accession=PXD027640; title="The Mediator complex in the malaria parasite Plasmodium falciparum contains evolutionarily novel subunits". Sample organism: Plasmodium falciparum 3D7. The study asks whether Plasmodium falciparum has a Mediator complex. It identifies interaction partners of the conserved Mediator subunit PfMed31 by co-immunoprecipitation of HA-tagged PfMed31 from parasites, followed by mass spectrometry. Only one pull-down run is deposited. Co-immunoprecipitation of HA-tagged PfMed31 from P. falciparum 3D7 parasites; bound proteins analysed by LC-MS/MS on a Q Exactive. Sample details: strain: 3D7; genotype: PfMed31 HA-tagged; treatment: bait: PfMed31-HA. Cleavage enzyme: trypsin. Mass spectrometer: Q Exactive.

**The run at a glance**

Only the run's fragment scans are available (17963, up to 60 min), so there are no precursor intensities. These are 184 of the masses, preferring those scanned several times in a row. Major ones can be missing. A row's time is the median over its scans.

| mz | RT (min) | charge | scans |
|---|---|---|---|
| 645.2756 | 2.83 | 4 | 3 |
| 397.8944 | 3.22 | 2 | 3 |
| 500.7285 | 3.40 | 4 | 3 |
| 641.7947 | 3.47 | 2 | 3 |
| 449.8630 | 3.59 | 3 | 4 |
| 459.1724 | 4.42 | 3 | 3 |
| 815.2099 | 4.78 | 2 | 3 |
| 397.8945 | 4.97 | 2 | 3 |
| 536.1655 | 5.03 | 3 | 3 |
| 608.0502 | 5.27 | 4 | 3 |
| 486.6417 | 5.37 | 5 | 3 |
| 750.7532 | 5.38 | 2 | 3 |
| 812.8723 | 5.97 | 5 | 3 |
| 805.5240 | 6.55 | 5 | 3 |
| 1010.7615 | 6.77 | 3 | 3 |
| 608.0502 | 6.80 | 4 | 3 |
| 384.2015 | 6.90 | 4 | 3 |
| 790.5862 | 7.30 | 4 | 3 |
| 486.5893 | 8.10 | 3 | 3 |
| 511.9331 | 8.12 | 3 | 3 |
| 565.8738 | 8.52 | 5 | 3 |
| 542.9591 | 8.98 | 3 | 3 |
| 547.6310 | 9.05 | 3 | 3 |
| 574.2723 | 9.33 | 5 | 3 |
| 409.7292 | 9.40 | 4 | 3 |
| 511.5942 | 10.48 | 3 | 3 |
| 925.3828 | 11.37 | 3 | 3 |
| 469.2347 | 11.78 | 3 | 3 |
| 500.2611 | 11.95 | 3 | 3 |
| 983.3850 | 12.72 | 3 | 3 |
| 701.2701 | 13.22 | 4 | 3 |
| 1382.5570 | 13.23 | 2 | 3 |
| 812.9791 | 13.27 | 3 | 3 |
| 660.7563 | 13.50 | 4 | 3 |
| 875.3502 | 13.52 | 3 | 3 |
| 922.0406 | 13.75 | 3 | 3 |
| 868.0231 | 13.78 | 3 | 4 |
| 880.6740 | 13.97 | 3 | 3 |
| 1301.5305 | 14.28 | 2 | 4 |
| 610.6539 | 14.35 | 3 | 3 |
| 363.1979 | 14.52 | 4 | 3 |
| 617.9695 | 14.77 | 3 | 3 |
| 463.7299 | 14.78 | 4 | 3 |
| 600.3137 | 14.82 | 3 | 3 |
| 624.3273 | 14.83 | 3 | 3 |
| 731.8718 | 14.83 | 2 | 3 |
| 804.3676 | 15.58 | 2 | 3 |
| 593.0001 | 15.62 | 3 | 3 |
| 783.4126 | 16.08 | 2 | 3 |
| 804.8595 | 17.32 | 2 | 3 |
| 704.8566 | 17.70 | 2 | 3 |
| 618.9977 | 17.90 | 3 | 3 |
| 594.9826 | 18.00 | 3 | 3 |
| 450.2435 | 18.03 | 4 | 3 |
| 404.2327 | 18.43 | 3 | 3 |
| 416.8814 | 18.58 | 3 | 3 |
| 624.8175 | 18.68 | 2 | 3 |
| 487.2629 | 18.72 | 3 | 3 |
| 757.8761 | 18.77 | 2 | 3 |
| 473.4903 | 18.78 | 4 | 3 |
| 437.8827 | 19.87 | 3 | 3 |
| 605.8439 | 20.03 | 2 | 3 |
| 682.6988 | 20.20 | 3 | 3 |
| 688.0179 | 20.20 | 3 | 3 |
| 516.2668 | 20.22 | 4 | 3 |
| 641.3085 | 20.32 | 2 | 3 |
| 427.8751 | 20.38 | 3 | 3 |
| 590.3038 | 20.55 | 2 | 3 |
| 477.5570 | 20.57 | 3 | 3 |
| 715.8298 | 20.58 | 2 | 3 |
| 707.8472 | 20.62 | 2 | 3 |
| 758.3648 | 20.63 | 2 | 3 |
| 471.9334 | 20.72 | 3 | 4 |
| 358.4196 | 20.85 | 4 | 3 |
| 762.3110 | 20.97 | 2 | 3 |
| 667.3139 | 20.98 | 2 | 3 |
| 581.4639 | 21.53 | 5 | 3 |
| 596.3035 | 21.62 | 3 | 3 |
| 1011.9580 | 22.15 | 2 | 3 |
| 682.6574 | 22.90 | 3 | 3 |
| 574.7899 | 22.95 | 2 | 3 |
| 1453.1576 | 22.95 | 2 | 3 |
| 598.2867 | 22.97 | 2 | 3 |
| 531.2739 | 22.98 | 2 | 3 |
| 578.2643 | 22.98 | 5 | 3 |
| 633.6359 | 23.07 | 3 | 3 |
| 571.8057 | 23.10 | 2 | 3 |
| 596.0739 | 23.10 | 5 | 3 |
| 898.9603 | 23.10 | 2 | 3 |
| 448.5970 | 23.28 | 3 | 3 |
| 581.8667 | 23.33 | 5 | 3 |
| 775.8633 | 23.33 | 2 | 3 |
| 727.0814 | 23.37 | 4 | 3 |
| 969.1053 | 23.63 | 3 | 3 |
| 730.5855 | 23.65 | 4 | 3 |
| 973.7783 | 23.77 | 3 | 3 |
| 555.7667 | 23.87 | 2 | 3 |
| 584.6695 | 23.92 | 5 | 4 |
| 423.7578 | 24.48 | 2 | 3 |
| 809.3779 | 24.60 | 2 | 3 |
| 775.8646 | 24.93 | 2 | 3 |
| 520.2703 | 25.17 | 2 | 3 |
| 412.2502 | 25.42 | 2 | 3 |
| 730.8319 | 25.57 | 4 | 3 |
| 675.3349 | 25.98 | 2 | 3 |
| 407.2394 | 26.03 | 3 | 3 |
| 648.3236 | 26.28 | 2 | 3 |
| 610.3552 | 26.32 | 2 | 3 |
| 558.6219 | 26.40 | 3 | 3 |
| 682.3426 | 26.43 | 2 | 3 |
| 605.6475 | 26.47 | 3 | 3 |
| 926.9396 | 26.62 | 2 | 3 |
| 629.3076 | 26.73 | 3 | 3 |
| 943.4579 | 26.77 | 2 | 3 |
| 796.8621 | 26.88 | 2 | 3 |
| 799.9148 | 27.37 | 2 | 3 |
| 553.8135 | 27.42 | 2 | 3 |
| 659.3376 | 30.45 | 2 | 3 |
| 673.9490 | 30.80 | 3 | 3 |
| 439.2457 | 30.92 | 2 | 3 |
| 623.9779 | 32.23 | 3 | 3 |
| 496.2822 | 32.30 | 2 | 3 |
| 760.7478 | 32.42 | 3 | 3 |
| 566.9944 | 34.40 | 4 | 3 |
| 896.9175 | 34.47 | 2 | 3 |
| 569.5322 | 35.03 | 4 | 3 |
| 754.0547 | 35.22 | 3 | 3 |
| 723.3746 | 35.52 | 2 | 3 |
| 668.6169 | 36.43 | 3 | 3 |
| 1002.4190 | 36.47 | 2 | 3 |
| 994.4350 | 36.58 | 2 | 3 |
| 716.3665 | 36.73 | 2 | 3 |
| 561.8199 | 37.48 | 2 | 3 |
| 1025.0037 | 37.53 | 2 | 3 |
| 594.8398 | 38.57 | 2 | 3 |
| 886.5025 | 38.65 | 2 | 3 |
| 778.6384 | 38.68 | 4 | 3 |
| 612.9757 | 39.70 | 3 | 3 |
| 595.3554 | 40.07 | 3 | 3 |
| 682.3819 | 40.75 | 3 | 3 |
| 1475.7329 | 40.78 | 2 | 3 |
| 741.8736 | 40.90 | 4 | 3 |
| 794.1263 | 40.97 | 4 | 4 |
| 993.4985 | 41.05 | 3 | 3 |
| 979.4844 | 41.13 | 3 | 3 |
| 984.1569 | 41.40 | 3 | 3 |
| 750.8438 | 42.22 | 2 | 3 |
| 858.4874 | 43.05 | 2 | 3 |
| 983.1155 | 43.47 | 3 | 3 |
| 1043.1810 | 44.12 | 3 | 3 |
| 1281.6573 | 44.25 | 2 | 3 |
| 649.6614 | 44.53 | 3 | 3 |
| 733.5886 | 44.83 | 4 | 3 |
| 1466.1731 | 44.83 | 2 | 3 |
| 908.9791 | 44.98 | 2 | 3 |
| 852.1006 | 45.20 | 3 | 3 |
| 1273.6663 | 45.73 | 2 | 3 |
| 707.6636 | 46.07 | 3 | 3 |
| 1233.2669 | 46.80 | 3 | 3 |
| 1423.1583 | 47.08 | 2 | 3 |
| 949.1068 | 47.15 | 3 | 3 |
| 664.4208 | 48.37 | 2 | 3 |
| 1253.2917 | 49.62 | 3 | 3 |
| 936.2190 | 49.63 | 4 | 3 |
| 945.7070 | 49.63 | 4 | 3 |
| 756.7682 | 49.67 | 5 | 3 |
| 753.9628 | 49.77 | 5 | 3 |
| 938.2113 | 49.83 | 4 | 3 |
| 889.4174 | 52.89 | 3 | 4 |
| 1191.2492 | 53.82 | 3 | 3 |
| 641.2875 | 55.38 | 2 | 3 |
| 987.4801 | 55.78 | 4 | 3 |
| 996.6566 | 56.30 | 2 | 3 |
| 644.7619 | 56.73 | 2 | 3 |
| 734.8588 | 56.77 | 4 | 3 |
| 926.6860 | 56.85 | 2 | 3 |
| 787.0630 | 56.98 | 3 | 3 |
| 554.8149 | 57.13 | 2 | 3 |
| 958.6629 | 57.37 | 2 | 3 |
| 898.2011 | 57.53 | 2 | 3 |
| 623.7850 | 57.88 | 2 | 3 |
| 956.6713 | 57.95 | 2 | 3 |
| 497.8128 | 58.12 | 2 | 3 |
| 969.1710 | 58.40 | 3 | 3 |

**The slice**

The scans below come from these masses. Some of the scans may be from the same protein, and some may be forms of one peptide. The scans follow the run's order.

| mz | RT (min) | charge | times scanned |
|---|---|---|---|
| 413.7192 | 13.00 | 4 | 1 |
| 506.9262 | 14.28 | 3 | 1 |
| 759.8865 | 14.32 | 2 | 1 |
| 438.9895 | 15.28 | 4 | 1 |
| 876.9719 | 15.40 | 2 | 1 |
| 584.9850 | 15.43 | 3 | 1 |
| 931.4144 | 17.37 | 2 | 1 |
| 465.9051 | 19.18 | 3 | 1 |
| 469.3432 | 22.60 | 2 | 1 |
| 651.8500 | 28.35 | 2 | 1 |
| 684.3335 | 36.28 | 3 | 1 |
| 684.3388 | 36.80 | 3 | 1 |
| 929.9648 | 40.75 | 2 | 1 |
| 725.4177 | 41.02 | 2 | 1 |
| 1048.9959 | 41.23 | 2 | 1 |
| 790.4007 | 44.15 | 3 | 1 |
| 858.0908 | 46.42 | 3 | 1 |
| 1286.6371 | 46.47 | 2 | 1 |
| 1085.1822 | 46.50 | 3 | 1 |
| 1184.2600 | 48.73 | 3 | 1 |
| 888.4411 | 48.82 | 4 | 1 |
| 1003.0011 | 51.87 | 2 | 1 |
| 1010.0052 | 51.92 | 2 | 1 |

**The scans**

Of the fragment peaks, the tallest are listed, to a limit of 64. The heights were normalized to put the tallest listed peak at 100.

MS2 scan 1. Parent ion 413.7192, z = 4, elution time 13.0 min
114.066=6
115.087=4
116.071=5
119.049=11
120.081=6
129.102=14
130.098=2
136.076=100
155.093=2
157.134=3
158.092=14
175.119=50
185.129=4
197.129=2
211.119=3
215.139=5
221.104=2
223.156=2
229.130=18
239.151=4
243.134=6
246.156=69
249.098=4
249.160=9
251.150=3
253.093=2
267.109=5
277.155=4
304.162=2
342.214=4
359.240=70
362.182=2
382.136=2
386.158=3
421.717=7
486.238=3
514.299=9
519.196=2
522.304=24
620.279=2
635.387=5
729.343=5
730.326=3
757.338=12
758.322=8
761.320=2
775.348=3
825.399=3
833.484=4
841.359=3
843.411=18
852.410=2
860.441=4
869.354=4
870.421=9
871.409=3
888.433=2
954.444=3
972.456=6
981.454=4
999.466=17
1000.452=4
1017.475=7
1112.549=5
Peaks accounted for: 120.081 -> b_2-H2O 2+, 136.076 -> immonium Y, 157.134 -> int. IA-CO, 158.092 -> y_1-NH3, 175.119 -> y_1, 185.129 -> int. IA, 215.139 -> int. LE-CO, 223.156 -> int. HL-CO, 229.130 -> y_2-NH3, 239.151 -> b_2-H2O, 243.134 -> int. LE, 246.156 -> y_2, 249.098 -> int. HE-H2O, 249.160 -> int. LY-CO, 251.150 -> int. HL, 253.093 -> int. DH, 267.109 -> int. HE, 277.155 -> int. LY, 342.214 -> y_3-NH3, 359.240 -> y_3, 382.136 -> int. DHE, 519.196 -> int. DHEH, 522.304 -> y_4, 620.279 -> b_5-H2O, 635.387 -> y_5, 757.338 -> b_6-H2O, 758.322 -> b_6-NH3, 775.348 -> b_6, 860.441 -> a_7, 870.421 -> b_7-H2O, 871.409 -> b_7-NH3, 888.433 -> b_7, 999.466 -> b_8-H2O, 1000.452 -> b_8-NH3, 1017.475 -> b_8, 1112.549 -> b_9-H2O
First choice: QKDHEHLELYIAR - secure

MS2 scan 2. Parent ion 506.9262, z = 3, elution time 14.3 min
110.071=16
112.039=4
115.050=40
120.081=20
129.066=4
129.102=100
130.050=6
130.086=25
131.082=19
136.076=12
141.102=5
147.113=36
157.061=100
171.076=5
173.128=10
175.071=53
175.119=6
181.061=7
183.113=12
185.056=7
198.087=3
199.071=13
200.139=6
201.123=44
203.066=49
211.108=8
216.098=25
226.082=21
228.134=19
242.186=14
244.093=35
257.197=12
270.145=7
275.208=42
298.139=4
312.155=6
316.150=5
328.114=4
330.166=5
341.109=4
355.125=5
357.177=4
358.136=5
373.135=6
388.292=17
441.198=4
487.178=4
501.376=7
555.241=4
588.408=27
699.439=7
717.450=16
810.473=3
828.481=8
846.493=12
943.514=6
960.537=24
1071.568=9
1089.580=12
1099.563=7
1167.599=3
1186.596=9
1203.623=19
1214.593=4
Peaks accounted for: 129.102 -> y_1-H2O, 130.086 -> y_1-NH3, 147.113 -> y_1, 175.071 -> a_2, 185.056 -> b_2-H2O, 203.066 -> b_2, 257.197 -> y_2-H2O, 275.208 -> y_2, 298.139 -> b_3-H2O, 312.155 -> int. ESL-H2O, 316.150 -> b_3, 330.166 -> int. ESL, 355.125 -> int. ENE-H2O, 357.177 -> int. INE, 358.136 -> int. NEN, 373.135 -> int. ENE, 388.292 -> y_3, 487.178 -> int. NENE, 501.376 -> y_4, 588.408 -> y_5, 699.439 -> y_6-H2O, 717.450 -> y_6, 828.481 -> y_7-H2O, 846.493 -> y_7, 943.514 -> y_8-NH3, 960.537 -> y_8, 1071.568 -> y_9-H2O, 1089.580 -> y_9, 1186.596 -> y_10-NH3, 1203.623 -> y_10
First choice: SDINENEESLIKK - secure

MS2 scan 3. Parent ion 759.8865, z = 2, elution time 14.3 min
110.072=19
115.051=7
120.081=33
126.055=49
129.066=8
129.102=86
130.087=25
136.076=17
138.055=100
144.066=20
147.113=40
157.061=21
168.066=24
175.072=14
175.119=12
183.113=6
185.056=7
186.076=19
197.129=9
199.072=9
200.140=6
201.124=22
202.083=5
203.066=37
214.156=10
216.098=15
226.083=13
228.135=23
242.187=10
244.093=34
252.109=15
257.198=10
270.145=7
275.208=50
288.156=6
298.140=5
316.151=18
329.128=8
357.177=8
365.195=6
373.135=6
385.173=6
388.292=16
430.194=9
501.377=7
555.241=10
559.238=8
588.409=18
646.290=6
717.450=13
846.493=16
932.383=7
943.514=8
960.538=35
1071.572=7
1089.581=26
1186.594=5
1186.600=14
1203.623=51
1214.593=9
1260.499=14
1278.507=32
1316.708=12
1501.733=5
Same neutral mass as scan 2, at another charge and at about the same time. Recurring here: scan 2's y_3, y_4, y_5, y_6, y_7, y_8, y_9 and y_10.
Peaks accounted for: 129.102 -> y_1-H2O, 130.087 -> y_1-NH3, 147.113 -> y_1, 175.072 -> a_2, 185.056 -> b_2-H2O, 203.066 -> b_2, 257.198 -> y_2-H2O, 275.208 -> y_2, 288.156 -> a_3, 298.140 -> b_3-H2O, 316.151 -> b_3, 357.177 -> int. INE, 373.135 -> int. ENE, 388.292 -> y_3, 430.194 -> b_4, 501.377 -> y_4, 559.238 -> b_5, 588.409 -> y_5, 717.450 -> y_6, 846.493 -> y_7, 943.514 -> y_8-NH3, 960.538 -> y_8, 1071.572 -> y_9-H2O, 1089.581 -> y_9, 1186.594 -> y_10-NH3, 1203.623 -> y_10, 1316.708 -> y_11
First choice: SDINENEESLIKK - secure

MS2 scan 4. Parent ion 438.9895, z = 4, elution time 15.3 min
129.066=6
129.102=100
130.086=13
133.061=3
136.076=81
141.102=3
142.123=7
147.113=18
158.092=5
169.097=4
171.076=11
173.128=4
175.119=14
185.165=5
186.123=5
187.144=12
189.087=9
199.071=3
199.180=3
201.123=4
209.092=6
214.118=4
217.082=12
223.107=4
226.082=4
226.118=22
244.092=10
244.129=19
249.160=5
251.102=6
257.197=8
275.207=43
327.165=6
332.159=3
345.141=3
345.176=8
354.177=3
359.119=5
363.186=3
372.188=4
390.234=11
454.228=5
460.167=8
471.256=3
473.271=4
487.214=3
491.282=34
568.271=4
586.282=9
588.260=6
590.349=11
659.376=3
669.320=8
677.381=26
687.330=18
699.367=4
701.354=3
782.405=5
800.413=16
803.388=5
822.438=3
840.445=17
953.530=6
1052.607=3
Peaks accounted for: 129.102 -> y_1-H2O, 130.086 -> y_1-NH3, 136.076 -> immonium Y, 147.113 -> y_1, 173.128 -> int. VT-CO, 187.144 -> a_2, 189.087 -> int. TD-CO, 199.071 -> int. TD-H2O, 201.123 -> int. VT, 217.082 -> int. TD, 223.107 -> int. YS-CO, 244.092 -> int. DQ, 244.129 -> int. DK, 251.102 -> int. YS, 257.197 -> y_2-H2O, 275.207 -> y_2, 327.165 -> int. TDK-H2O, 345.141 -> int. TDQ, 345.176 -> int. TDK, 359.119 -> int. DQD, 372.188 -> int. QDK, 390.234 -> y_3, 460.167 -> int. TDQD, 471.256 -> int. QDKV, 473.271 -> y_4-H2O, 487.214 -> int. DQDK, 491.282 -> y_4, 590.349 -> y_5, 659.376 -> y_6-H2O, 677.381 -> y_6, 782.405 -> b_7-H2O, 800.413 -> b_7, 822.438 -> y_7-H2O, 840.445 -> y_7, 953.530 -> y_8, 1052.607 -> y_9
First choice: ITDQDKVIYSVTDKK - secure

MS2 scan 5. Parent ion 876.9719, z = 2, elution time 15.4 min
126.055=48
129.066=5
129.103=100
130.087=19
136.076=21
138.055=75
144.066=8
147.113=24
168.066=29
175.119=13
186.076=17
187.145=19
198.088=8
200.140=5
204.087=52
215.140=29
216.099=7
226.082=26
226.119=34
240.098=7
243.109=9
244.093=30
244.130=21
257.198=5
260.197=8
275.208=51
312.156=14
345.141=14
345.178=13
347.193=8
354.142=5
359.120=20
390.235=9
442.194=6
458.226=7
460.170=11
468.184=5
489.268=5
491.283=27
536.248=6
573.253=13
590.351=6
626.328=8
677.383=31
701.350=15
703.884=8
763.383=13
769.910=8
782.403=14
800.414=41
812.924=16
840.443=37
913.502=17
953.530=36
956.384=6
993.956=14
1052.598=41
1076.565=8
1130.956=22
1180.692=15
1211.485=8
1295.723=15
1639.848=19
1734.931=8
The same neutral mass as scan 4, at another charge and at about the same time. The peaks in common include scan 4's y_2, y_3, y_4, y_5, y_6, y_7, y_8 and y_9.
Peaks accounted for: 129.103 -> y_1-H2O, 130.087 -> y_1-NH3, 136.076 -> immonium Y, 147.113 -> y_1, 187.145 -> a_2, 215.140 -> b_2, 216.099 -> int. DQ-CO, 244.093 -> int. DQ, 244.130 -> int. DK, 257.198 -> y_2-H2O, 275.208 -> y_2, 312.156 -> b_3-H2O, 345.141 -> int. TDQ, 345.178 -> int. TDK, 359.120 -> int. DQD, 390.235 -> y_3, 458.226 -> b_4, 460.170 -> int. TDQD, 491.283 -> y_4, 573.253 -> b_5, 590.351 -> y_5, 677.383 -> y_6, 701.350 -> b_6, 703.884 -> y_12-NH3 2+, 769.910 -> y_13 2+, 782.403 -> b_7-H2O, 800.414 -> b_7, 840.443 -> y_7, 913.502 -> b_8, 953.530 -> y_8, 1052.598 -> y_9, 1076.565 -> b_9, 1180.692 -> y_10, 1295.723 -> y_11, 1639.848 -> y_14
First choice: ITDQDKVIYSVTDKK - secure

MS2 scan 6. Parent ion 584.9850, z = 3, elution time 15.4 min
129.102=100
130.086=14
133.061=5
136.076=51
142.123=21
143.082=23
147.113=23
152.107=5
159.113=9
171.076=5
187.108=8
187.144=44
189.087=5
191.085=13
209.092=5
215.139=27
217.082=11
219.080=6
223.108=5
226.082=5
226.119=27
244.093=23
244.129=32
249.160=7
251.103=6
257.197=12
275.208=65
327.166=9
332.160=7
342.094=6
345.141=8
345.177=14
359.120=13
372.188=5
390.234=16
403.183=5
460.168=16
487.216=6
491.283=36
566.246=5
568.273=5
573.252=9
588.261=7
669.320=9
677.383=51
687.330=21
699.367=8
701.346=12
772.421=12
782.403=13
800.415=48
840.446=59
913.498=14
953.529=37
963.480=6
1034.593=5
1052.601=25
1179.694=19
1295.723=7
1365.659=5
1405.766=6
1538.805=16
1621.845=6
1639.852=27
The same neutral mass as scan 5, at another charge and at about the same time. Shared peaks include scan 5's y_3, y_4, y_6, y_7, y_8, y_9, y_11 and y_14.
Peaks accounted for: 129.102 -> y_1-H2O, 130.086 -> y_1-NH3, 136.076 -> immonium Y, 147.113 -> y_1, 187.108 -> y_3-NH3 2+, 187.144 -> a_2, 189.087 -> int. TD-CO, 215.139 -> b_2, 217.082 -> int. TD, 223.108 -> int. YS-CO, 244.093 -> int. DQ, 244.129 -> int. DK, 251.103 -> int. YS, 257.197 -> y_2-H2O, 275.208 -> y_2, 327.166 -> int. TDK-H2O, 345.141 -> int. TDQ, 345.177 -> int. TDK, 359.120 -> int. DQD, 372.188 -> int. QDK, 390.234 -> y_3, 403.183 -> int. SVTD, 460.168 -> int. TDQD, 487.216 -> int. DQDK, 491.283 -> y_4, 573.252 -> b_5, 677.383 -> y_6, 701.346 -> b_6, 772.421 -> a_7, 782.403 -> b_7-H2O, 800.415 -> b_7, 840.446 -> y_7, 913.498 -> b_8, 953.529 -> y_8, 1034.593 -> y_9-H2O, 1052.601 -> y_9, 1295.723 -> y_11, 1405.766 -> y_12-H2O, 1538.805 -> y_13, 1621.845 -> y_14-H2O, 1639.852 -> y_14
First choice: ITDQDKVIYSVTDKK - secure

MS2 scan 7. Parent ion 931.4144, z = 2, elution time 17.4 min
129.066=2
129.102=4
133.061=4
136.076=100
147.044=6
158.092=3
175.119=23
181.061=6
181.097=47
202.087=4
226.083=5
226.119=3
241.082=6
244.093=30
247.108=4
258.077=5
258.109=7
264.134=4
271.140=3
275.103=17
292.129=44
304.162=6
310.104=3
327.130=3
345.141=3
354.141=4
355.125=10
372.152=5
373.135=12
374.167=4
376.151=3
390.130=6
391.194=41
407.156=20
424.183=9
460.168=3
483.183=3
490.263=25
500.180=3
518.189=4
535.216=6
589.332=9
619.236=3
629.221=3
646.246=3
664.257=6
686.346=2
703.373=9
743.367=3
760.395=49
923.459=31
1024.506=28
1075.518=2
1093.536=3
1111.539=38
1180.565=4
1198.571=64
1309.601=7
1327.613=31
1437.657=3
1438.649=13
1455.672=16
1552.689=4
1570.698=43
Peaks accounted for: 136.076 -> immonium Y, 158.092 -> y_1-NH3, 175.119 -> y_1, 244.093 -> int. QD, 258.109 -> int. QE, 264.134 -> a_2, 271.140 -> int. GNV, 275.103 -> b_2-NH3, 292.129 -> b_2, 304.162 -> y_2, 327.130 -> int. QES-H2O, 345.141 -> int. QES, 355.125 -> int. DQE-H2O, 372.152 -> int. QDQ, 373.135 -> int. DQE, 374.167 -> y_3-NH3, 390.130 -> b_3-NH3, 391.194 -> y_3, 407.156 -> b_3, 460.168 -> int. DQES, 490.263 -> y_4, 518.189 -> b_4-NH3, 535.216 -> b_4, 589.332 -> y_5, 646.246 -> b_5-H2O, 664.257 -> b_5, 686.346 -> y_6-NH3, 703.373 -> y_6, 743.367 -> y_7-NH3, 760.395 -> y_7, 923.459 -> y_8, 1024.506 -> y_9, 1093.536 -> y_10-H2O, 1111.539 -> y_10, 1180.565 -> y_11-H2O, 1198.571 -> y_11, 1309.601 -> y_12-H2O, 1327.613 -> y_12, 1437.657 -> y_13-H2O, 1438.649 -> y_13-NH3, 1455.672 -> y_13, 1552.689 -> y_14-H2O, 1570.698 -> y_14
First choice: YQDQESSTYGNVVSER - secure

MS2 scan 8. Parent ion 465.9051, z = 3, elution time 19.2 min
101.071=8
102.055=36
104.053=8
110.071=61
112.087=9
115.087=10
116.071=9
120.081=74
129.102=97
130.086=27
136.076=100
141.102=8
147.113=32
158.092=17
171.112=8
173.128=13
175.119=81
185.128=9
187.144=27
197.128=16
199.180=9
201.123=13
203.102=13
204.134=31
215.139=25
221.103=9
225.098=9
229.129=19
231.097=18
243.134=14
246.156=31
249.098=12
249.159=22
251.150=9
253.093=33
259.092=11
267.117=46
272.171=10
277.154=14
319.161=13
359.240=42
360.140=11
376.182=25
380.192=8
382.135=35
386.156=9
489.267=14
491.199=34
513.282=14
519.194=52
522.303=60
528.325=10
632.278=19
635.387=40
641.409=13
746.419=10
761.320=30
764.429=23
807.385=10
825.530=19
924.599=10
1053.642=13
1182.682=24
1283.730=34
Compared with scan 1, the neutral mass is about 256.15 Da lighter. The peaks in common include scan 1's y_1, y_2, y_3, y_4 and y_5. Shifted by that mass: scan 1's b_6 to 519.194 (b_4 here), b_7 to 632.278 (b_5 here), b_8 to 761.320 (b_6 here).
Peaks accounted for: 102.055 -> immonium E, 110.071 -> immonium H, 112.087 -> immonium R-NH3, 136.076 -> immonium Y, 158.092 -> y_1-NH3, 175.119 -> y_1, 185.128 -> int. IA, 215.139 -> int. LE-CO, 225.098 -> a_2, 229.129 -> y_2-NH3, 243.134 -> int. LE, 246.156 -> y_2, 249.159 -> int. LY-CO, 251.150 -> int. HL, 253.093 -> b_2, 277.154 -> int. LY, 359.240 -> y_3, 380.192 -> int. EHL, 382.135 -> b_3, 491.199 -> a_4, 519.194 -> b_4, 522.303 -> y_4, 632.278 -> b_5, 635.387 -> y_5, 746.419 -> y_6-H2O, 761.320 -> b_6, 764.429 -> y_6
First choice: DHEHLELYIAR - secure

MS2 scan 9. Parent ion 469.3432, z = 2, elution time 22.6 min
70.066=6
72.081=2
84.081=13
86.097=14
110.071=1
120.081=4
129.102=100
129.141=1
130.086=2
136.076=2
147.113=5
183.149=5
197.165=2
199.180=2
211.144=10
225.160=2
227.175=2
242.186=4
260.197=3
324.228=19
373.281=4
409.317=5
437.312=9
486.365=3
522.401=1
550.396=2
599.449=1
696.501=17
Peaks accounted for: 70.066 -> immonium P, 84.081 -> immonium K-NH3, 86.097 -> immonium L/I, 129.102 -> y_1-H2O, 130.086 -> y_1-NH3, 147.113 -> y_1, 225.160 -> b_2-NH3, 242.186 -> b_2, 260.197 -> y_2, 324.228 -> int. PLL, 373.281 -> y_3, 437.312 -> int. PLLI, 486.365 -> y_4, 550.396 -> int. PLLIL, 599.449 -> y_5, 696.501 -> y_6
First choice: LKPLLILK - secure

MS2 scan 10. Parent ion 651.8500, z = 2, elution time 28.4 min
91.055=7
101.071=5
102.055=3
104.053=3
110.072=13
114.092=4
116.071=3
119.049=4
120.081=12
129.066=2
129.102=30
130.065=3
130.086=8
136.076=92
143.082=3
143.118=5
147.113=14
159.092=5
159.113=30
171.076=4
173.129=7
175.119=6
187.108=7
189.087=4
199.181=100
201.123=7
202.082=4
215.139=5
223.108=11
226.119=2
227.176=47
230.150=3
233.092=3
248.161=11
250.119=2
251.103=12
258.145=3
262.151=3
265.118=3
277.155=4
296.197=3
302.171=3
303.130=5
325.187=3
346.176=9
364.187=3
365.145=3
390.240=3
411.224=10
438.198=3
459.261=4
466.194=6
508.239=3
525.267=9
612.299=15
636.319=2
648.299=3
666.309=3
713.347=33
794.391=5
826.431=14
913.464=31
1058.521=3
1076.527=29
Peaks accounted for: 129.102 -> y_1-H2O, 130.086 -> y_1-NH3, 136.076 -> immonium Y, 147.113 -> y_1, 171.076 -> int. TS-H2O, 173.129 -> int. SI-CO, 189.087 -> int. TS, 199.181 -> a_2, 201.123 -> int. SI, 202.082 -> int. SN, 215.139 -> int. IT, 223.108 -> int. YS-CO, 227.176 -> b_2, 230.150 -> y_2-H2O, 233.092 -> int. YS-H2O, 248.161 -> y_2, 251.103 -> int. YS, 265.118 -> int. YT, 277.155 -> int. LY, 302.171 -> int. SIT, 303.130 -> int. TSN, 346.176 -> int. LYS-H2O, 364.187 -> int. LYS, 365.145 -> int. SNY, 390.240 -> b_3, 411.224 -> y_3, 459.261 -> b_4-H2O, 466.194 -> int. TSNY, 508.239 -> y_4-NH3, 525.267 -> y_4, 612.299 -> y_5, 713.347 -> y_6, 826.431 -> y_7, 913.464 -> y_8, 1058.521 -> y_9-H2O, 1076.527 -> y_9
First choice: LLYSITSNYTK - secure

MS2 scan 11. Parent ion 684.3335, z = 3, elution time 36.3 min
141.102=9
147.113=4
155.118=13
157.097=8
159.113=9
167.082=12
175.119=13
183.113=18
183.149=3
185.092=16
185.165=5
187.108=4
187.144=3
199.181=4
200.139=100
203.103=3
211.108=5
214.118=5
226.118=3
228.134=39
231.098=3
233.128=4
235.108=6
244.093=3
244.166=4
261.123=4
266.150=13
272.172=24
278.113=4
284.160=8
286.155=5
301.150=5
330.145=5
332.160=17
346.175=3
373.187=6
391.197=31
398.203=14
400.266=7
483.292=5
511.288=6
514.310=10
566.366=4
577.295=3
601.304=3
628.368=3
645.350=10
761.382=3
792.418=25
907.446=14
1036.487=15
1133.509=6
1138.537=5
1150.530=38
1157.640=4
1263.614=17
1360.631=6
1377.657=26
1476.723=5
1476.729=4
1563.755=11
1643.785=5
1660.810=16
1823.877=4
Peaks accounted for: 157.097 -> int. PS-CO, 159.113 -> int. SV-CO, 167.082 -> int. PS-H2O, 175.119 -> y_1, 185.092 -> int. PS, 187.108 -> int. SV, 200.139 -> a_2, 211.108 -> b_2-NH3, 214.118 -> int. VN, 228.134 -> b_2, 233.128 -> int. YP-CO, 244.093 -> int. NE, 261.123 -> int. YP, 266.150 -> int. PSV-H2O, 272.172 -> y_2, 284.160 -> int. PSV, 301.150 -> int. SVN, 373.187 -> b_3-H2O, 391.197 -> b_3, 398.203 -> int. PSVN, 400.266 -> y_3, 511.288 -> int. PSVNL, 514.310 -> y_4, 645.350 -> y_5, 792.418 -> y_6, 907.446 -> y_7, 1036.487 -> y_8, 1133.509 -> y_9-NH3, 1150.530 -> y_9, 1263.614 -> y_10, 1360.631 -> y_11-NH3, 1377.657 -> y_11, 1476.729 -> y_12, 1563.755 -> y_13, 1643.785 -> y_14-NH3, 1660.810 -> y_14, 1823.877 -> y_15
First choice: NLYPSVNLNEDFMNKPR - probable

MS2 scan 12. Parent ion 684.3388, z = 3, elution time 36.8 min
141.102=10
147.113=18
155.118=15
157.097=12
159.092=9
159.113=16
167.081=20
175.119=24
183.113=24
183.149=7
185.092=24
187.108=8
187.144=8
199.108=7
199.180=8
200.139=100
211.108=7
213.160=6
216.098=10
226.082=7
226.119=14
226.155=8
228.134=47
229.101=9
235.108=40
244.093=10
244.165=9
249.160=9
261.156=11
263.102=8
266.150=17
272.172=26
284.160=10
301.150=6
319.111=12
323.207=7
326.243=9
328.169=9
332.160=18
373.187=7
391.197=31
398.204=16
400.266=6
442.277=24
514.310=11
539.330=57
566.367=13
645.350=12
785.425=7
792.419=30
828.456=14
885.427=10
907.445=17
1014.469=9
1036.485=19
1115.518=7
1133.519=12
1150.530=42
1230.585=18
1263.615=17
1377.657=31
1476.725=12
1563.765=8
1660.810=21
Same precursor as scan 11. Shared peaks include that scan's y_7, y_8, y_9, y_10, y_11, y_12, y_13 and y_14.
Peaks accounted for: 157.097 -> int. PS-CO, 159.113 -> int. SV-CO, 167.081 -> int. PS-H2O, 175.119 -> y_1, 185.092 -> int. PS, 187.108 -> int. SV, 200.139 -> a_2, 211.108 -> b_2-NH3, 216.098 -> int. NE-CO, 226.082 -> int. NE-H2O, 226.155 -> int. KP, 228.134 -> b_2, 235.108 -> int. DF-CO, 244.093 -> int. NE, 263.102 -> int. DF, 266.150 -> int. PSV-H2O, 272.172 -> y_2, 284.160 -> int. PSV, 301.150 -> int. SVN, 373.187 -> b_3-H2O, 391.197 -> b_3, 398.204 -> int. PSVN, 400.266 -> y_3, 514.310 -> y_4, 645.350 -> y_5, 792.419 -> y_6, 907.445 -> y_7, 1036.485 -> y_8, 1150.530 -> y_9, 1263.615 -> y_10, 1377.657 -> y_11, 1476.725 -> y_12, 1563.765 -> y_13, 1660.810 -> y_14
First choice: NLYPSVNLNEDFMNKPR - secure

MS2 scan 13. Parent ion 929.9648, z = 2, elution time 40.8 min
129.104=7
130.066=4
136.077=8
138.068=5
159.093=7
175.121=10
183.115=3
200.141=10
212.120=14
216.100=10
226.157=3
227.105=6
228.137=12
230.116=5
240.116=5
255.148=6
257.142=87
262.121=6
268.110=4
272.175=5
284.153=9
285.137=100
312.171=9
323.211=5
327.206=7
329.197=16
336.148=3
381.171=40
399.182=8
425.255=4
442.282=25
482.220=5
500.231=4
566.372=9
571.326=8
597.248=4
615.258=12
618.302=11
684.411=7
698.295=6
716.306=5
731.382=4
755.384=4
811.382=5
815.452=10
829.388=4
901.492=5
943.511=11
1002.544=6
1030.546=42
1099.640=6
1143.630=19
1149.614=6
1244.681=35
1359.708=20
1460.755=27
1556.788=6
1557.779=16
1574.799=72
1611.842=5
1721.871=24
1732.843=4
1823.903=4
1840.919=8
Peaks accounted for: 175.121 -> y_1, 216.100 -> int. NT, 255.148 -> y_2-NH3, 257.142 -> a_2, 262.121 -> int. FN, 272.175 -> y_2, 285.137 -> b_2, 312.171 -> y_3-NH3, 329.197 -> y_3, 381.171 -> b_3-H2O, 399.182 -> b_3, 425.255 -> y_4-NH3, 442.282 -> y_4, 482.220 -> b_4-H2O, 500.231 -> b_4, 571.326 -> y_5, 597.248 -> b_5-H2O, 615.258 -> b_5, 684.411 -> y_6, 698.295 -> b_6-H2O, 716.306 -> b_6, 811.382 -> b_7-H2O, 815.452 -> y_7, 829.388 -> b_7, 943.511 -> y_8, 1030.546 -> y_9, 1143.630 -> y_10, 1244.681 -> y_11, 1359.708 -> y_12, 1460.755 -> y_13, 1556.788 -> y_14-H2O, 1557.779 -> y_14-NH3, 1574.799 -> y_14, 1721.871 -> y_15
First choice: HFNTDTISQMLEIGPR - probable

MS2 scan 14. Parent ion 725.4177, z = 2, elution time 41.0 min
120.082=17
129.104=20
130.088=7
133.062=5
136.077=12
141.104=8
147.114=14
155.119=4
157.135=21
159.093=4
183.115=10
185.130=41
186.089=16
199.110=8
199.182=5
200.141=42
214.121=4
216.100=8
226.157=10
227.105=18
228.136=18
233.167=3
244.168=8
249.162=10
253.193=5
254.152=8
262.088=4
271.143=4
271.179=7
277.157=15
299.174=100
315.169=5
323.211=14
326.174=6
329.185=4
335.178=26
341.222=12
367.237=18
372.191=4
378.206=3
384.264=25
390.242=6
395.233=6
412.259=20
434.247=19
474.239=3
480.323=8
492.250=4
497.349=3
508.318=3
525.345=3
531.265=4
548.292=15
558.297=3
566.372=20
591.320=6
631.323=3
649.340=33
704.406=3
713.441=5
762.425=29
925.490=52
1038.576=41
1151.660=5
Peaks accounted for: 129.104 -> y_1-H2O, 130.088 -> y_1-NH3, 136.077 -> immonium Y, 147.114 -> y_1, 157.135 -> a_2, 185.130 -> b_2, 186.089 -> int. AN, 200.141 -> int. NI-CO, 214.121 -> int. NV, 216.100 -> int. TN, 228.136 -> int. NI, 249.162 -> int. LY-CO, 271.143 -> int. NVG, 271.179 -> a_3, 277.157 -> int. LY, 299.174 -> b_3, 315.169 -> int. TNV, 329.185 -> int. ITN, 335.178 -> y_3, 341.222 -> int. NIL, 372.191 -> int. TNVG, 378.206 -> int. YIT, 384.264 -> a_4, 390.242 -> int. ILY, 395.233 -> b_4-NH3, 412.259 -> b_4, 434.247 -> y_4, 492.250 -> int. YITN, 497.349 -> a_5, 508.318 -> b_5-NH3, 525.345 -> b_5, 531.265 -> y_5-NH3, 548.292 -> y_5, 631.323 -> y_6-H2O, 649.340 -> y_6, 762.425 -> y_7, 925.490 -> y_8, 1038.576 -> y_9, 1151.660 -> y_10
First choice: LANILYITNVGMK - probable

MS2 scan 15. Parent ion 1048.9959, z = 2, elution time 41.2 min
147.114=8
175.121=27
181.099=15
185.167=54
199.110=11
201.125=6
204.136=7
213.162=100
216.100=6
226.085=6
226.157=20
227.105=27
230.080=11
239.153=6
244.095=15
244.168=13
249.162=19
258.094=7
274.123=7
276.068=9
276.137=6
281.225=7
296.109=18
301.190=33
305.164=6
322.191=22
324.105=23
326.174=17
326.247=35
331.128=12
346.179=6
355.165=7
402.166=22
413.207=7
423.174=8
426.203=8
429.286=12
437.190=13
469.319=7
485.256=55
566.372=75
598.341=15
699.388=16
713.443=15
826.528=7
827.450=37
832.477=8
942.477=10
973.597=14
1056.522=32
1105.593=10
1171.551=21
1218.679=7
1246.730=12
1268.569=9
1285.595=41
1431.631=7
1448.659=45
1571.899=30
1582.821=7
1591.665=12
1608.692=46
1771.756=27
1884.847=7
Peaks accounted for: 175.121 -> y_1, 185.167 -> a_2, 213.162 -> b_2, 216.100 -> int. DQ-CO, 230.080 -> int. ND, 244.095 -> int. DQ, 296.109 -> int. YC[Carbamidomethyl]-CO, 305.164 -> y_2-NH3, 322.191 -> y_2, 324.105 -> int. YC[Carbamidomethyl], 326.247 -> b_3, 437.190 -> int. LYC[Carbamidomethyl], 485.256 -> y_3, 598.341 -> y_4, 699.388 -> y_5, 827.450 -> y_6, 942.477 -> y_7, 1056.522 -> y_8, 1171.551 -> y_9, 1268.569 -> y_10-NH3, 1285.595 -> y_10, 1431.631 -> y_11-NH3, 1448.659 -> y_11, 1591.665 -> y_12-NH3, 1608.692 -> y_12, 1771.756 -> y_13, 1884.847 -> y_14
First choice: VLLYC[Carbamidomethyl]YNDNDQTIYFR - secure
Probably co-isolated: ASQDINSYLSWFQQKPGK (2+), giving 147.114 -> y_1, 204.136 -> y_2, 301.190 -> y_3, 402.166 -> b_4, 429.286 -> y_4, 832.477 -> y_7, 1105.593 -> y_9, 1218.679 -> y_10, 1582.821 -> y_13

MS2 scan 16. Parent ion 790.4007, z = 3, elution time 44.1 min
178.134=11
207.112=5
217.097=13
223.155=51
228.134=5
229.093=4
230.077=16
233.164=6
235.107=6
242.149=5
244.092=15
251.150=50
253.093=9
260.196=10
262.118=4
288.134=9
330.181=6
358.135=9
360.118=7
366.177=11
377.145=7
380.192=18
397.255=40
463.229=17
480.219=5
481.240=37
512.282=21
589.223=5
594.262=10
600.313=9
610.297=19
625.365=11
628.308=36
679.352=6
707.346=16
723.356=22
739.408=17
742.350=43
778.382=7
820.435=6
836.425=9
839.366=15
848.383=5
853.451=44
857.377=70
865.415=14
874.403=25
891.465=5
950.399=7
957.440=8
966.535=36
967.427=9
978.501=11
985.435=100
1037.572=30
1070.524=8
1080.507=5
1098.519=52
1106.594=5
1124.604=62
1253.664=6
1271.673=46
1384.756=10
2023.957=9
Peaks accounted for: 207.112 -> int. FS-CO, 217.097 -> int. FS-H2O, 223.155 -> a_2, 228.134 -> int. LN, 229.093 -> int. NN, 230.077 -> int. ND, 235.107 -> int. FS, 242.149 -> int. QL, 244.092 -> int. DQ, 251.150 -> b_2, 253.093 -> int. DH, 260.196 -> y_2, 262.118 -> int. FN, 358.135 -> int. NDQ, 366.177 -> int. LDH, 377.145 -> int. FND, 380.192 -> b_3, 397.255 -> y_3, 463.229 -> b_4-H2O, 480.219 -> int. NLDH, 481.240 -> b_4, 512.282 -> y_4, 600.313 -> a_5, 610.297 -> b_5-H2O, 625.365 -> y_5, 628.308 -> b_5, 739.408 -> y_6, 742.350 -> b_6, 836.425 -> y_7-NH3, 839.366 -> b_7-H2O, 853.451 -> y_7, 857.377 -> b_7, 957.440 -> a_8, 966.535 -> y_8, 967.427 -> b_8-H2O, 985.435 -> b_8, 1037.572 -> y_9, 1070.524 -> a_9, 1080.507 -> b_9-H2O, 1098.519 -> b_9, 1106.594 -> y_10-H2O, 1124.604 -> y_10, 1253.664 -> y_11-H2O, 1271.673 -> y_11, 1384.756 -> y_12
First choice: HIETFNDQLFSALNNLDHIK - secure

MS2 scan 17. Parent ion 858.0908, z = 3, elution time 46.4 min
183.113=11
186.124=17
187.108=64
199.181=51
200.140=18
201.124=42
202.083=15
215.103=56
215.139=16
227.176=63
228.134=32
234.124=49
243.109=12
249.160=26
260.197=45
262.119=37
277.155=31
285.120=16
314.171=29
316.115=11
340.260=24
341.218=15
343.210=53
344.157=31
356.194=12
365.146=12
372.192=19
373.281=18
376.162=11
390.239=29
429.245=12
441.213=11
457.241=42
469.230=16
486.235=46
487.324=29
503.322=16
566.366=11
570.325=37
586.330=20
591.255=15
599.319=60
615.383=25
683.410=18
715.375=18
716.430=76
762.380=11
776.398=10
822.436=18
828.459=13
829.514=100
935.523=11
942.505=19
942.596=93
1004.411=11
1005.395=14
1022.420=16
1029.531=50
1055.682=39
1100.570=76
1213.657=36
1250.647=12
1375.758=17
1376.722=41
Peaks accounted for: 234.124 -> a_2, 260.197 -> y_2, 262.119 -> b_2, 340.260 -> int. LII, 341.218 -> int. NIL, 344.157 -> int. TQN, 356.194 -> int. QNI, 365.146 -> int. SNY, 373.281 -> y_3, 376.162 -> b_3, 390.239 -> int. YLI, 457.241 -> int. ITQN, 487.324 -> y_4, 503.322 -> int. YLII, 591.255 -> b_5, 615.383 -> y_5, 716.430 -> y_6, 829.514 -> y_7, 942.596 -> y_8, 1004.411 -> b_9-H2O, 1005.395 -> b_9-NH3, 1022.420 -> b_9, 1055.682 -> y_9
First choice: NFNNTSNTEMSNYLIITQNILK - secure

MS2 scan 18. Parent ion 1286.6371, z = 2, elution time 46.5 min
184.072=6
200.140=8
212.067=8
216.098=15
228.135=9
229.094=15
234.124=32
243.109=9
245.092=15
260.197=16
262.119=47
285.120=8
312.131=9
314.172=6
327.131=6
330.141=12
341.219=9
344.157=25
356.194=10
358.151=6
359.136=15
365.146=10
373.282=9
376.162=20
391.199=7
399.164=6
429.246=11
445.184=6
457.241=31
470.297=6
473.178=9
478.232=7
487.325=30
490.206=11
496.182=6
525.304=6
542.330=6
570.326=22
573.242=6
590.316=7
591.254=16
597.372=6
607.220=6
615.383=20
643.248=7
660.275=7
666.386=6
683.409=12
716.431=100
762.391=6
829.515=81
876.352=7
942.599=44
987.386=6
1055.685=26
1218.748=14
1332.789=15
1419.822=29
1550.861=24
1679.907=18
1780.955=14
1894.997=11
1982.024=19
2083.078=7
Same neutral mass as scan 17, in a different charge state and at about the same time. Recurring here: scan 17's y_2, y_3, y_4, y_5, y_6, y_7, y_8 and y_9.
Peaks accounted for: 200.140 -> int. NI-CO, 216.098 -> int. NT, 228.135 -> int. NI, 229.094 -> int. NN, 234.124 -> a_2, 243.109 -> int. QN, 245.092 -> b_2-NH3, 260.197 -> y_2, 262.119 -> b_2, 312.131 -> int. NNT-H2O, 330.141 -> int. NNT, 341.219 -> int. NIL, 344.157 -> int. TQN, 356.194 -> int. QNI, 358.151 -> b_3-H2O, 359.136 -> b_3-NH3, 365.146 -> int. SNY, 373.282 -> y_3, 376.162 -> b_3, 391.199 -> int. NYL, 457.241 -> int. ITQN, 470.297 -> y_4-NH3, 473.178 -> b_4-NH3, 478.232 -> int. SNYL, 487.325 -> y_4, 490.206 -> b_4, 573.242 -> b_5-H2O, 591.254 -> b_5, 615.383 -> y_5, 660.275 -> b_6-H2O, 716.431 -> y_6, 829.515 -> y_7, 876.352 -> b_8-NH3, 942.599 -> y_8, 1055.685 -> y_9, 1218.748 -> y_10, 1332.789 -> y_11, 1419.822 -> y_12, 1550.861 -> y_13, 1679.907 -> y_14, 1780.955 -> y_15, 1894.997 -> y_16, 1982.024 -> y_17, 2083.078 -> y_18
First choice: NFNNTSNTEMSNYLIITQNILK - secure

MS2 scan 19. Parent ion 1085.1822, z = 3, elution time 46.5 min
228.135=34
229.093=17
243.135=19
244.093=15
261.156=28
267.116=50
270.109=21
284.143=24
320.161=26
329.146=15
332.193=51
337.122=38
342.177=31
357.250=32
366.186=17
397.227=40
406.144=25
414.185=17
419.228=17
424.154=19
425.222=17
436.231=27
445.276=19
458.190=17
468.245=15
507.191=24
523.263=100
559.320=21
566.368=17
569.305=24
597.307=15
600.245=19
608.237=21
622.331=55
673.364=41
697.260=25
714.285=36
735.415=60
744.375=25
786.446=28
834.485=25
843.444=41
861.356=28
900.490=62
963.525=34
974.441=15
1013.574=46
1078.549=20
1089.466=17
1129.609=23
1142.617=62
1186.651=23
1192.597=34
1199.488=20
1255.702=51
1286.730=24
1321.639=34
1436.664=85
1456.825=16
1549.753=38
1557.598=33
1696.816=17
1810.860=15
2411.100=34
Peaks accounted for: 261.156 -> y_2, 329.146 -> int. NDV, 332.193 -> y_3, 337.122 -> b_2, 342.177 -> int. NIN, 406.144 -> b_3-H2O, 424.154 -> b_3, 445.276 -> y_4, 458.190 -> int. DLND, 507.191 -> b_4-H2O, 559.320 -> y_5, 600.245 -> b_10 2+, 608.237 -> b_5-H2O, 673.364 -> y_6, 786.446 -> y_7, 900.490 -> y_8, 1013.574 -> y_9, 1142.617 -> y_10, 1199.488 -> b_10, 1255.702 -> y_11, 1557.598 -> b_13
First choice: [Acetyl]-MYSTTNDKSENEDLNDVIEININNIANK - probable

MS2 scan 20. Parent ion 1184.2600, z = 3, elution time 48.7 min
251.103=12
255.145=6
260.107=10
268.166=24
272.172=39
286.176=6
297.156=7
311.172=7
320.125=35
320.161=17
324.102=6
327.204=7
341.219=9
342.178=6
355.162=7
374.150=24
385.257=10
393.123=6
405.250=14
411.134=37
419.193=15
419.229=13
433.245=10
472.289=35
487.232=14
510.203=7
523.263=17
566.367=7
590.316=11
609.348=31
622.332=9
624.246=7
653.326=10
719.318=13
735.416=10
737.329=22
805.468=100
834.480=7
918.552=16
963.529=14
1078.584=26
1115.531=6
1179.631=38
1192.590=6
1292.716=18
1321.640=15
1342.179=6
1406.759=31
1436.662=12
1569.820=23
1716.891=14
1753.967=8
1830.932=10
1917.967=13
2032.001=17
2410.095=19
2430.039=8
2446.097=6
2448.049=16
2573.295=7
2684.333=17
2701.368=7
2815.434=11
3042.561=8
Peaks accounted for: 251.103 -> b_2, 255.145 -> y_2-NH3, 260.107 -> int. C[Carbamidomethyl]V, 272.172 -> y_2, 324.102 -> int. YC[Carbamidomethyl], 327.204 -> int. VNL, 341.219 -> int. NLI, 342.178 -> int. INN, 374.150 -> int. C[Carbamidomethyl]VN, 385.257 -> y_3, 393.123 -> b_3-H2O, 411.134 -> b_3, 472.289 -> y_4, 487.232 -> int. C[Carbamidomethyl]VNL, 510.203 -> b_4, 590.316 -> y_10 2+, 609.348 -> y_5, 624.246 -> b_5, 719.318 -> b_6-H2O, 737.329 -> b_6, 805.468 -> y_7, 918.552 -> y_8, 1078.584 -> y_9, 1179.631 -> y_10, 1292.716 -> y_11, 1342.179 -> y_23-H2O 2+, 1406.759 -> y_12, 1569.820 -> y_13, 1716.891 -> y_14, 1830.932 -> y_15, 1917.967 -> y_16, 2032.001 -> y_17, 2573.295 -> y_22, 2684.333 -> y_23-NH3, 2701.368 -> y_23
First choice: SYC[Carbamidomethyl]VNLIQSINNLNSNFYNLTC[Carbamidomethyl]LPVHSIPR - secure

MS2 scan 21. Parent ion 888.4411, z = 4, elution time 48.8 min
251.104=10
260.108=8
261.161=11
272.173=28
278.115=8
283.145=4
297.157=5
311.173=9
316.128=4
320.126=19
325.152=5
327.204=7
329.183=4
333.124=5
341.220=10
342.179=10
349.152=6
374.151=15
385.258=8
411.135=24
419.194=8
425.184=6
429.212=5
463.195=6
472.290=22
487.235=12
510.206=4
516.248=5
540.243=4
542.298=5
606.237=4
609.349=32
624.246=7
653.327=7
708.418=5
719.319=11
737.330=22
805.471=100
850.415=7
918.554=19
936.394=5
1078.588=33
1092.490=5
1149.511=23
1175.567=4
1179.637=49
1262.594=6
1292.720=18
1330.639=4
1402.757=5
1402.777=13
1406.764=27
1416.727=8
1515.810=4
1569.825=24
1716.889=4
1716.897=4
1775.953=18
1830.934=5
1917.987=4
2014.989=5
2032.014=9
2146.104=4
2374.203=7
Same neutral mass as scan 20, at another charge and at about the same time. Recurring here: scan 20's y_10, y_11, y_12, y_13, y_14, y_15, y_16 and y_17.
Peaks accounted for: 251.104 -> b_2, 260.108 -> int. C[Carbamidomethyl]V, 272.173 -> y_2, 278.115 -> int. YN, 311.173 -> int. IQS-H2O, 316.128 -> int. NSN, 327.204 -> int. VNL, 329.183 -> int. IQS, 341.220 -> int. NLI, 342.179 -> int. INN, 349.152 -> int. SNF, 374.151 -> int. C[Carbamidomethyl]VN, 385.258 -> y_3, 411.135 -> b_3, 425.184 -> int. NFY, 429.212 -> int. SINN, 463.195 -> int. NSNF, 472.290 -> y_4, 487.235 -> int. C[Carbamidomethyl]VNL, 510.206 -> b_4, 606.237 -> b_5-H2O, 609.349 -> y_5, 624.246 -> b_5, 708.418 -> y_6, 719.319 -> b_6-H2O, 737.330 -> b_6, 805.471 -> y_7, 850.415 -> b_7, 918.554 -> y_8, 1078.588 -> y_9, 1179.637 -> y_10, 1292.720 -> y_11, 1406.764 -> y_12, 1569.825 -> y_13, 1716.889 -> y_14, 1830.934 -> y_15, 1917.987 -> y_16, 2014.989 -> y_17-NH3, 2032.014 -> y_17
First choice: SYC[Carbamidomethyl]VNLIQSINNLNSNFYNLTC[Carbamidomethyl]LPVHSIPR - secure

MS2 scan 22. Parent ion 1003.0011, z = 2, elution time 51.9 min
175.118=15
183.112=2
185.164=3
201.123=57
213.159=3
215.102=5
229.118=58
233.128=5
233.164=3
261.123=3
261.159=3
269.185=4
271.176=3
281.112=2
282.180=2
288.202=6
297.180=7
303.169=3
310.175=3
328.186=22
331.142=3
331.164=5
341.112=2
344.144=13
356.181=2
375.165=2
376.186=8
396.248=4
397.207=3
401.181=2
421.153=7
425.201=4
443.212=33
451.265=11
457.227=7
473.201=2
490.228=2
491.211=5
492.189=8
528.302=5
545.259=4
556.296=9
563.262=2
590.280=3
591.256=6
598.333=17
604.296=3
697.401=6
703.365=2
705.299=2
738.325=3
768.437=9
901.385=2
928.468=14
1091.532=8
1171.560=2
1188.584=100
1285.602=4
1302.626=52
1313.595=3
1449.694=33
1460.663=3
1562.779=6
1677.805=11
Peaks accounted for: 175.118 -> y_1, 185.164 -> int. LV-CO, 201.123 -> a_2, 213.159 -> int. LV, 215.102 -> int. VD, 229.118 -> b_2, 233.128 -> int. PY-CO, 233.164 -> int. LF-CO, 261.123 -> int. PY, 261.159 -> int. LF, 271.176 -> y_2-NH3, 288.202 -> y_2, 310.175 -> b_3-H2O, 328.186 -> b_3, 331.142 -> int. C[Carbamidomethyl]AV, 375.165 -> int. NPY, 376.186 -> int. DLF, 421.153 -> int. PYC[Carbamidomethyl], 425.201 -> b_4-H2O, 443.212 -> b_4, 451.265 -> y_3, 490.228 -> int. DLFN, 492.189 -> int. PYC[Carbamidomethyl]A, 528.302 -> a_5, 556.296 -> b_5, 591.256 -> int. PYC[Carbamidomethyl]AV, 598.333 -> y_4, 697.401 -> y_5, 703.365 -> b_6, 738.325 -> int. PYC[Carbamidomethyl]AVF, 768.437 -> y_6, 928.468 -> y_7, 1091.532 -> y_8, 1171.560 -> y_9-NH3, 1188.584 -> y_9, 1285.602 -> y_10-NH3, 1302.626 -> y_10, 1449.694 -> y_11, 1562.779 -> y_12, 1677.805 -> y_13
First choice: DLVDLFNPYC[Carbamidomethyl]AVFYIR - secure

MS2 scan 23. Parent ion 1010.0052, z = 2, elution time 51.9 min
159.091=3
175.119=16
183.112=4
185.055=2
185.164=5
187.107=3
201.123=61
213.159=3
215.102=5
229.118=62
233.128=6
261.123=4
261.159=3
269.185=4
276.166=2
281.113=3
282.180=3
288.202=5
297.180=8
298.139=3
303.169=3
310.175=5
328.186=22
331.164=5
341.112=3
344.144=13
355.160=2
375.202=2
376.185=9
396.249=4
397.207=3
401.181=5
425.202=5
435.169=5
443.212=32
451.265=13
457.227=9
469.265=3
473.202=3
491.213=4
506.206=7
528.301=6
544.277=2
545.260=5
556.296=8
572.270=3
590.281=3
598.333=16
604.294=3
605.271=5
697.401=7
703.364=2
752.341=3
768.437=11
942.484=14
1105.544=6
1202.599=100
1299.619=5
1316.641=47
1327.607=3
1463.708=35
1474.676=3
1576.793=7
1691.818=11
Compared with scan 22, the neutral mass is about 14.01 Da heavier. The peaks in common include that scan's b_5, b_6, y_1, y_2, y_3, y_4, y_5 and y_6. Moved by the same mass: that scan's y_7 to 942.484, y_8 to 1105.544, y_9 to 1202.599, y_10 to 1316.641, y_11 to 1463.708.
Peaks accounted for: 175.119 -> y_1, 185.164 -> int. LV-CO, 187.107 -> int. VD-CO, 201.123 -> a_2, 213.159 -> int. LV, 215.102 -> int. VD, 229.118 -> b_2, 233.128 -> int. PY-CO, 261.123 -> int. PY, 261.159 -> int. LF, 288.202 -> y_2, 310.175 -> b_3-H2O, 328.186 -> b_3, 375.202 -> int. LFN, 376.185 -> int. DLF, 425.202 -> b_4-H2O, 435.169 -> int. PYC[Propionamide], 443.212 -> b_4, 451.265 -> y_3, 506.206 -> int. PYC[Propionamide]A, 528.301 -> a_5, 556.296 -> b_5, 598.333 -> y_4, 605.271 -> int. PYC[Propionamide]AV, 697.401 -> y_5, 703.364 -> b_6, 752.341 -> int. PYC[Propionamide]AVF, 768.437 -> y_6, 942.484 -> y_7, 1105.544 -> y_8, 1202.599 -> y_9, 1299.619 -> y_10-NH3, 1316.641 -> y_10, 1463.708 -> y_11, 1576.793 -> y_12, 1691.818 -> y_13
First choice: DLVDLFNPYC[Propionamide]AVFYIR - probable

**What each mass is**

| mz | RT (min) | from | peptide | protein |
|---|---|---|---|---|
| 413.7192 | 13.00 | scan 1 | QKDHEHLELYIAR | Mediator of RNA polymerase II transcription subunit 8, putative (Q9U0H7) |
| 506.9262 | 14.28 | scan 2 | SDINENEESLIKK | BRIX domain, putative (Q8IB26) |
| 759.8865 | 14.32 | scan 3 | SDINENEESLIKK | BRIX domain, putative (Q8IB26) |
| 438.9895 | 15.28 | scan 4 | ITDQDKVIYSVTDKK | BRIX domain, putative (Q8IB26) |
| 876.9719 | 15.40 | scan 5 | ITDQDKVIYSVTDKK | BRIX domain, putative (Q8IB26) |
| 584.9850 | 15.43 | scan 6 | ITDQDKVIYSVTDKK | BRIX domain, putative (Q8IB26) |
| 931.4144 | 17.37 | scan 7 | YQDQESSTYGNVVSER | Mediator of RNA polymerase II transcription subunit 8, putative (Q9U0H7) |
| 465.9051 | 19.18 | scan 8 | DHEHLELYIAR | Mediator of RNA polymerase II transcription subunit 8, putative (Q9U0H7) |
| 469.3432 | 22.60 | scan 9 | LKPLLILK | BRIX domain, putative (Q8IB26) |
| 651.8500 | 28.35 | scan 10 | LLYSITSNYTK | BRIX domain, putative (Q8IB26) |
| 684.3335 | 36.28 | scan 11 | NLYPSVNLNEDFMNKPR | BRIX domain, putative (Q8IB26) |
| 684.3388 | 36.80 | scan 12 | NLYPSVNLNEDFMNKPR | BRIX domain, putative (Q8IB26) |
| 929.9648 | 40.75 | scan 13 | HFNTDTISQMLEIGPR | BRIX domain, putative (Q8IB26) |
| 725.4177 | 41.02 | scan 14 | LANILYITNVGMK | Mediator of RNA polymerase II transcription subunit 8, putative (Q9U0H7) |
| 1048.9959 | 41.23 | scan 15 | VLLYC[Carbamidomethyl]YNDNDQTIYFR | BRIX domain, putative (Q8IB26) |
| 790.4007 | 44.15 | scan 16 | HIETFNDQLFSALNNLDHIK | Mediator of RNA polymerase II transcription subunit 8, putative (Q9U0H7) |
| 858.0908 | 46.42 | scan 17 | NFNNTSNTEMSNYLIITQNILK | BRIX domain, putative (Q8IB26) |
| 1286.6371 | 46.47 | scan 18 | NFNNTSNTEMSNYLIITQNILK | BRIX domain, putative (Q8IB26) |
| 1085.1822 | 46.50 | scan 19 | [Acetyl]-MYSTTNDKSENEDLNDVIEININNIANK | Mediator of RNA polymerase II transcription subunit 8, putative (Q9U0H7) |
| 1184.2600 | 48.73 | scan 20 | SYC[Carbamidomethyl]VNLIQSINNLNSNFYNLTC[Carbamidomethyl]LPVHSIPR | Mediator of RNA polymerase II transcription subunit 8, putative (Q9U0H7) |
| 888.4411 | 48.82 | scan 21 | SYC[Carbamidomethyl]VNLIQSINNLNSNFYNLTC[Carbamidomethyl]LPVHSIPR | Mediator of RNA polymerase II transcription subunit 8, putative (Q9U0H7) |
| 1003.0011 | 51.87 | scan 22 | DLVDLFNPYC[Carbamidomethyl]AVFYIR | BRIX domain, putative (Q8IB26) |
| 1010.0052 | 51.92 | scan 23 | DLVDLFNPYC[Propionamide]AVFYIR | BRIX domain, putative (Q8IB26) |

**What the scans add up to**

- Scans 1, 7, 8, 14, 16, 19, 20 and 21: 7 peptides of Mediator of RNA polymerase II transcription subunit 8, putative (PF3D7_0411100, Q9U0H7). These scans cover residues 2-42, 62-91, 143-162, 167-182 and 187-199 of its 205 residues.
- Scans 2, 3, 4, 5, 6, 9, 10, 11, 12, 13, 15, 17, 18, 22 and 23: 9 peptides of BRIX domain, putative (PF3D7_0819100, Q8IB26). These scans cover residues 35-47, 68-83, 113-123, 154-200, 202-217, 258-273 and 281-295 of its 295 residues.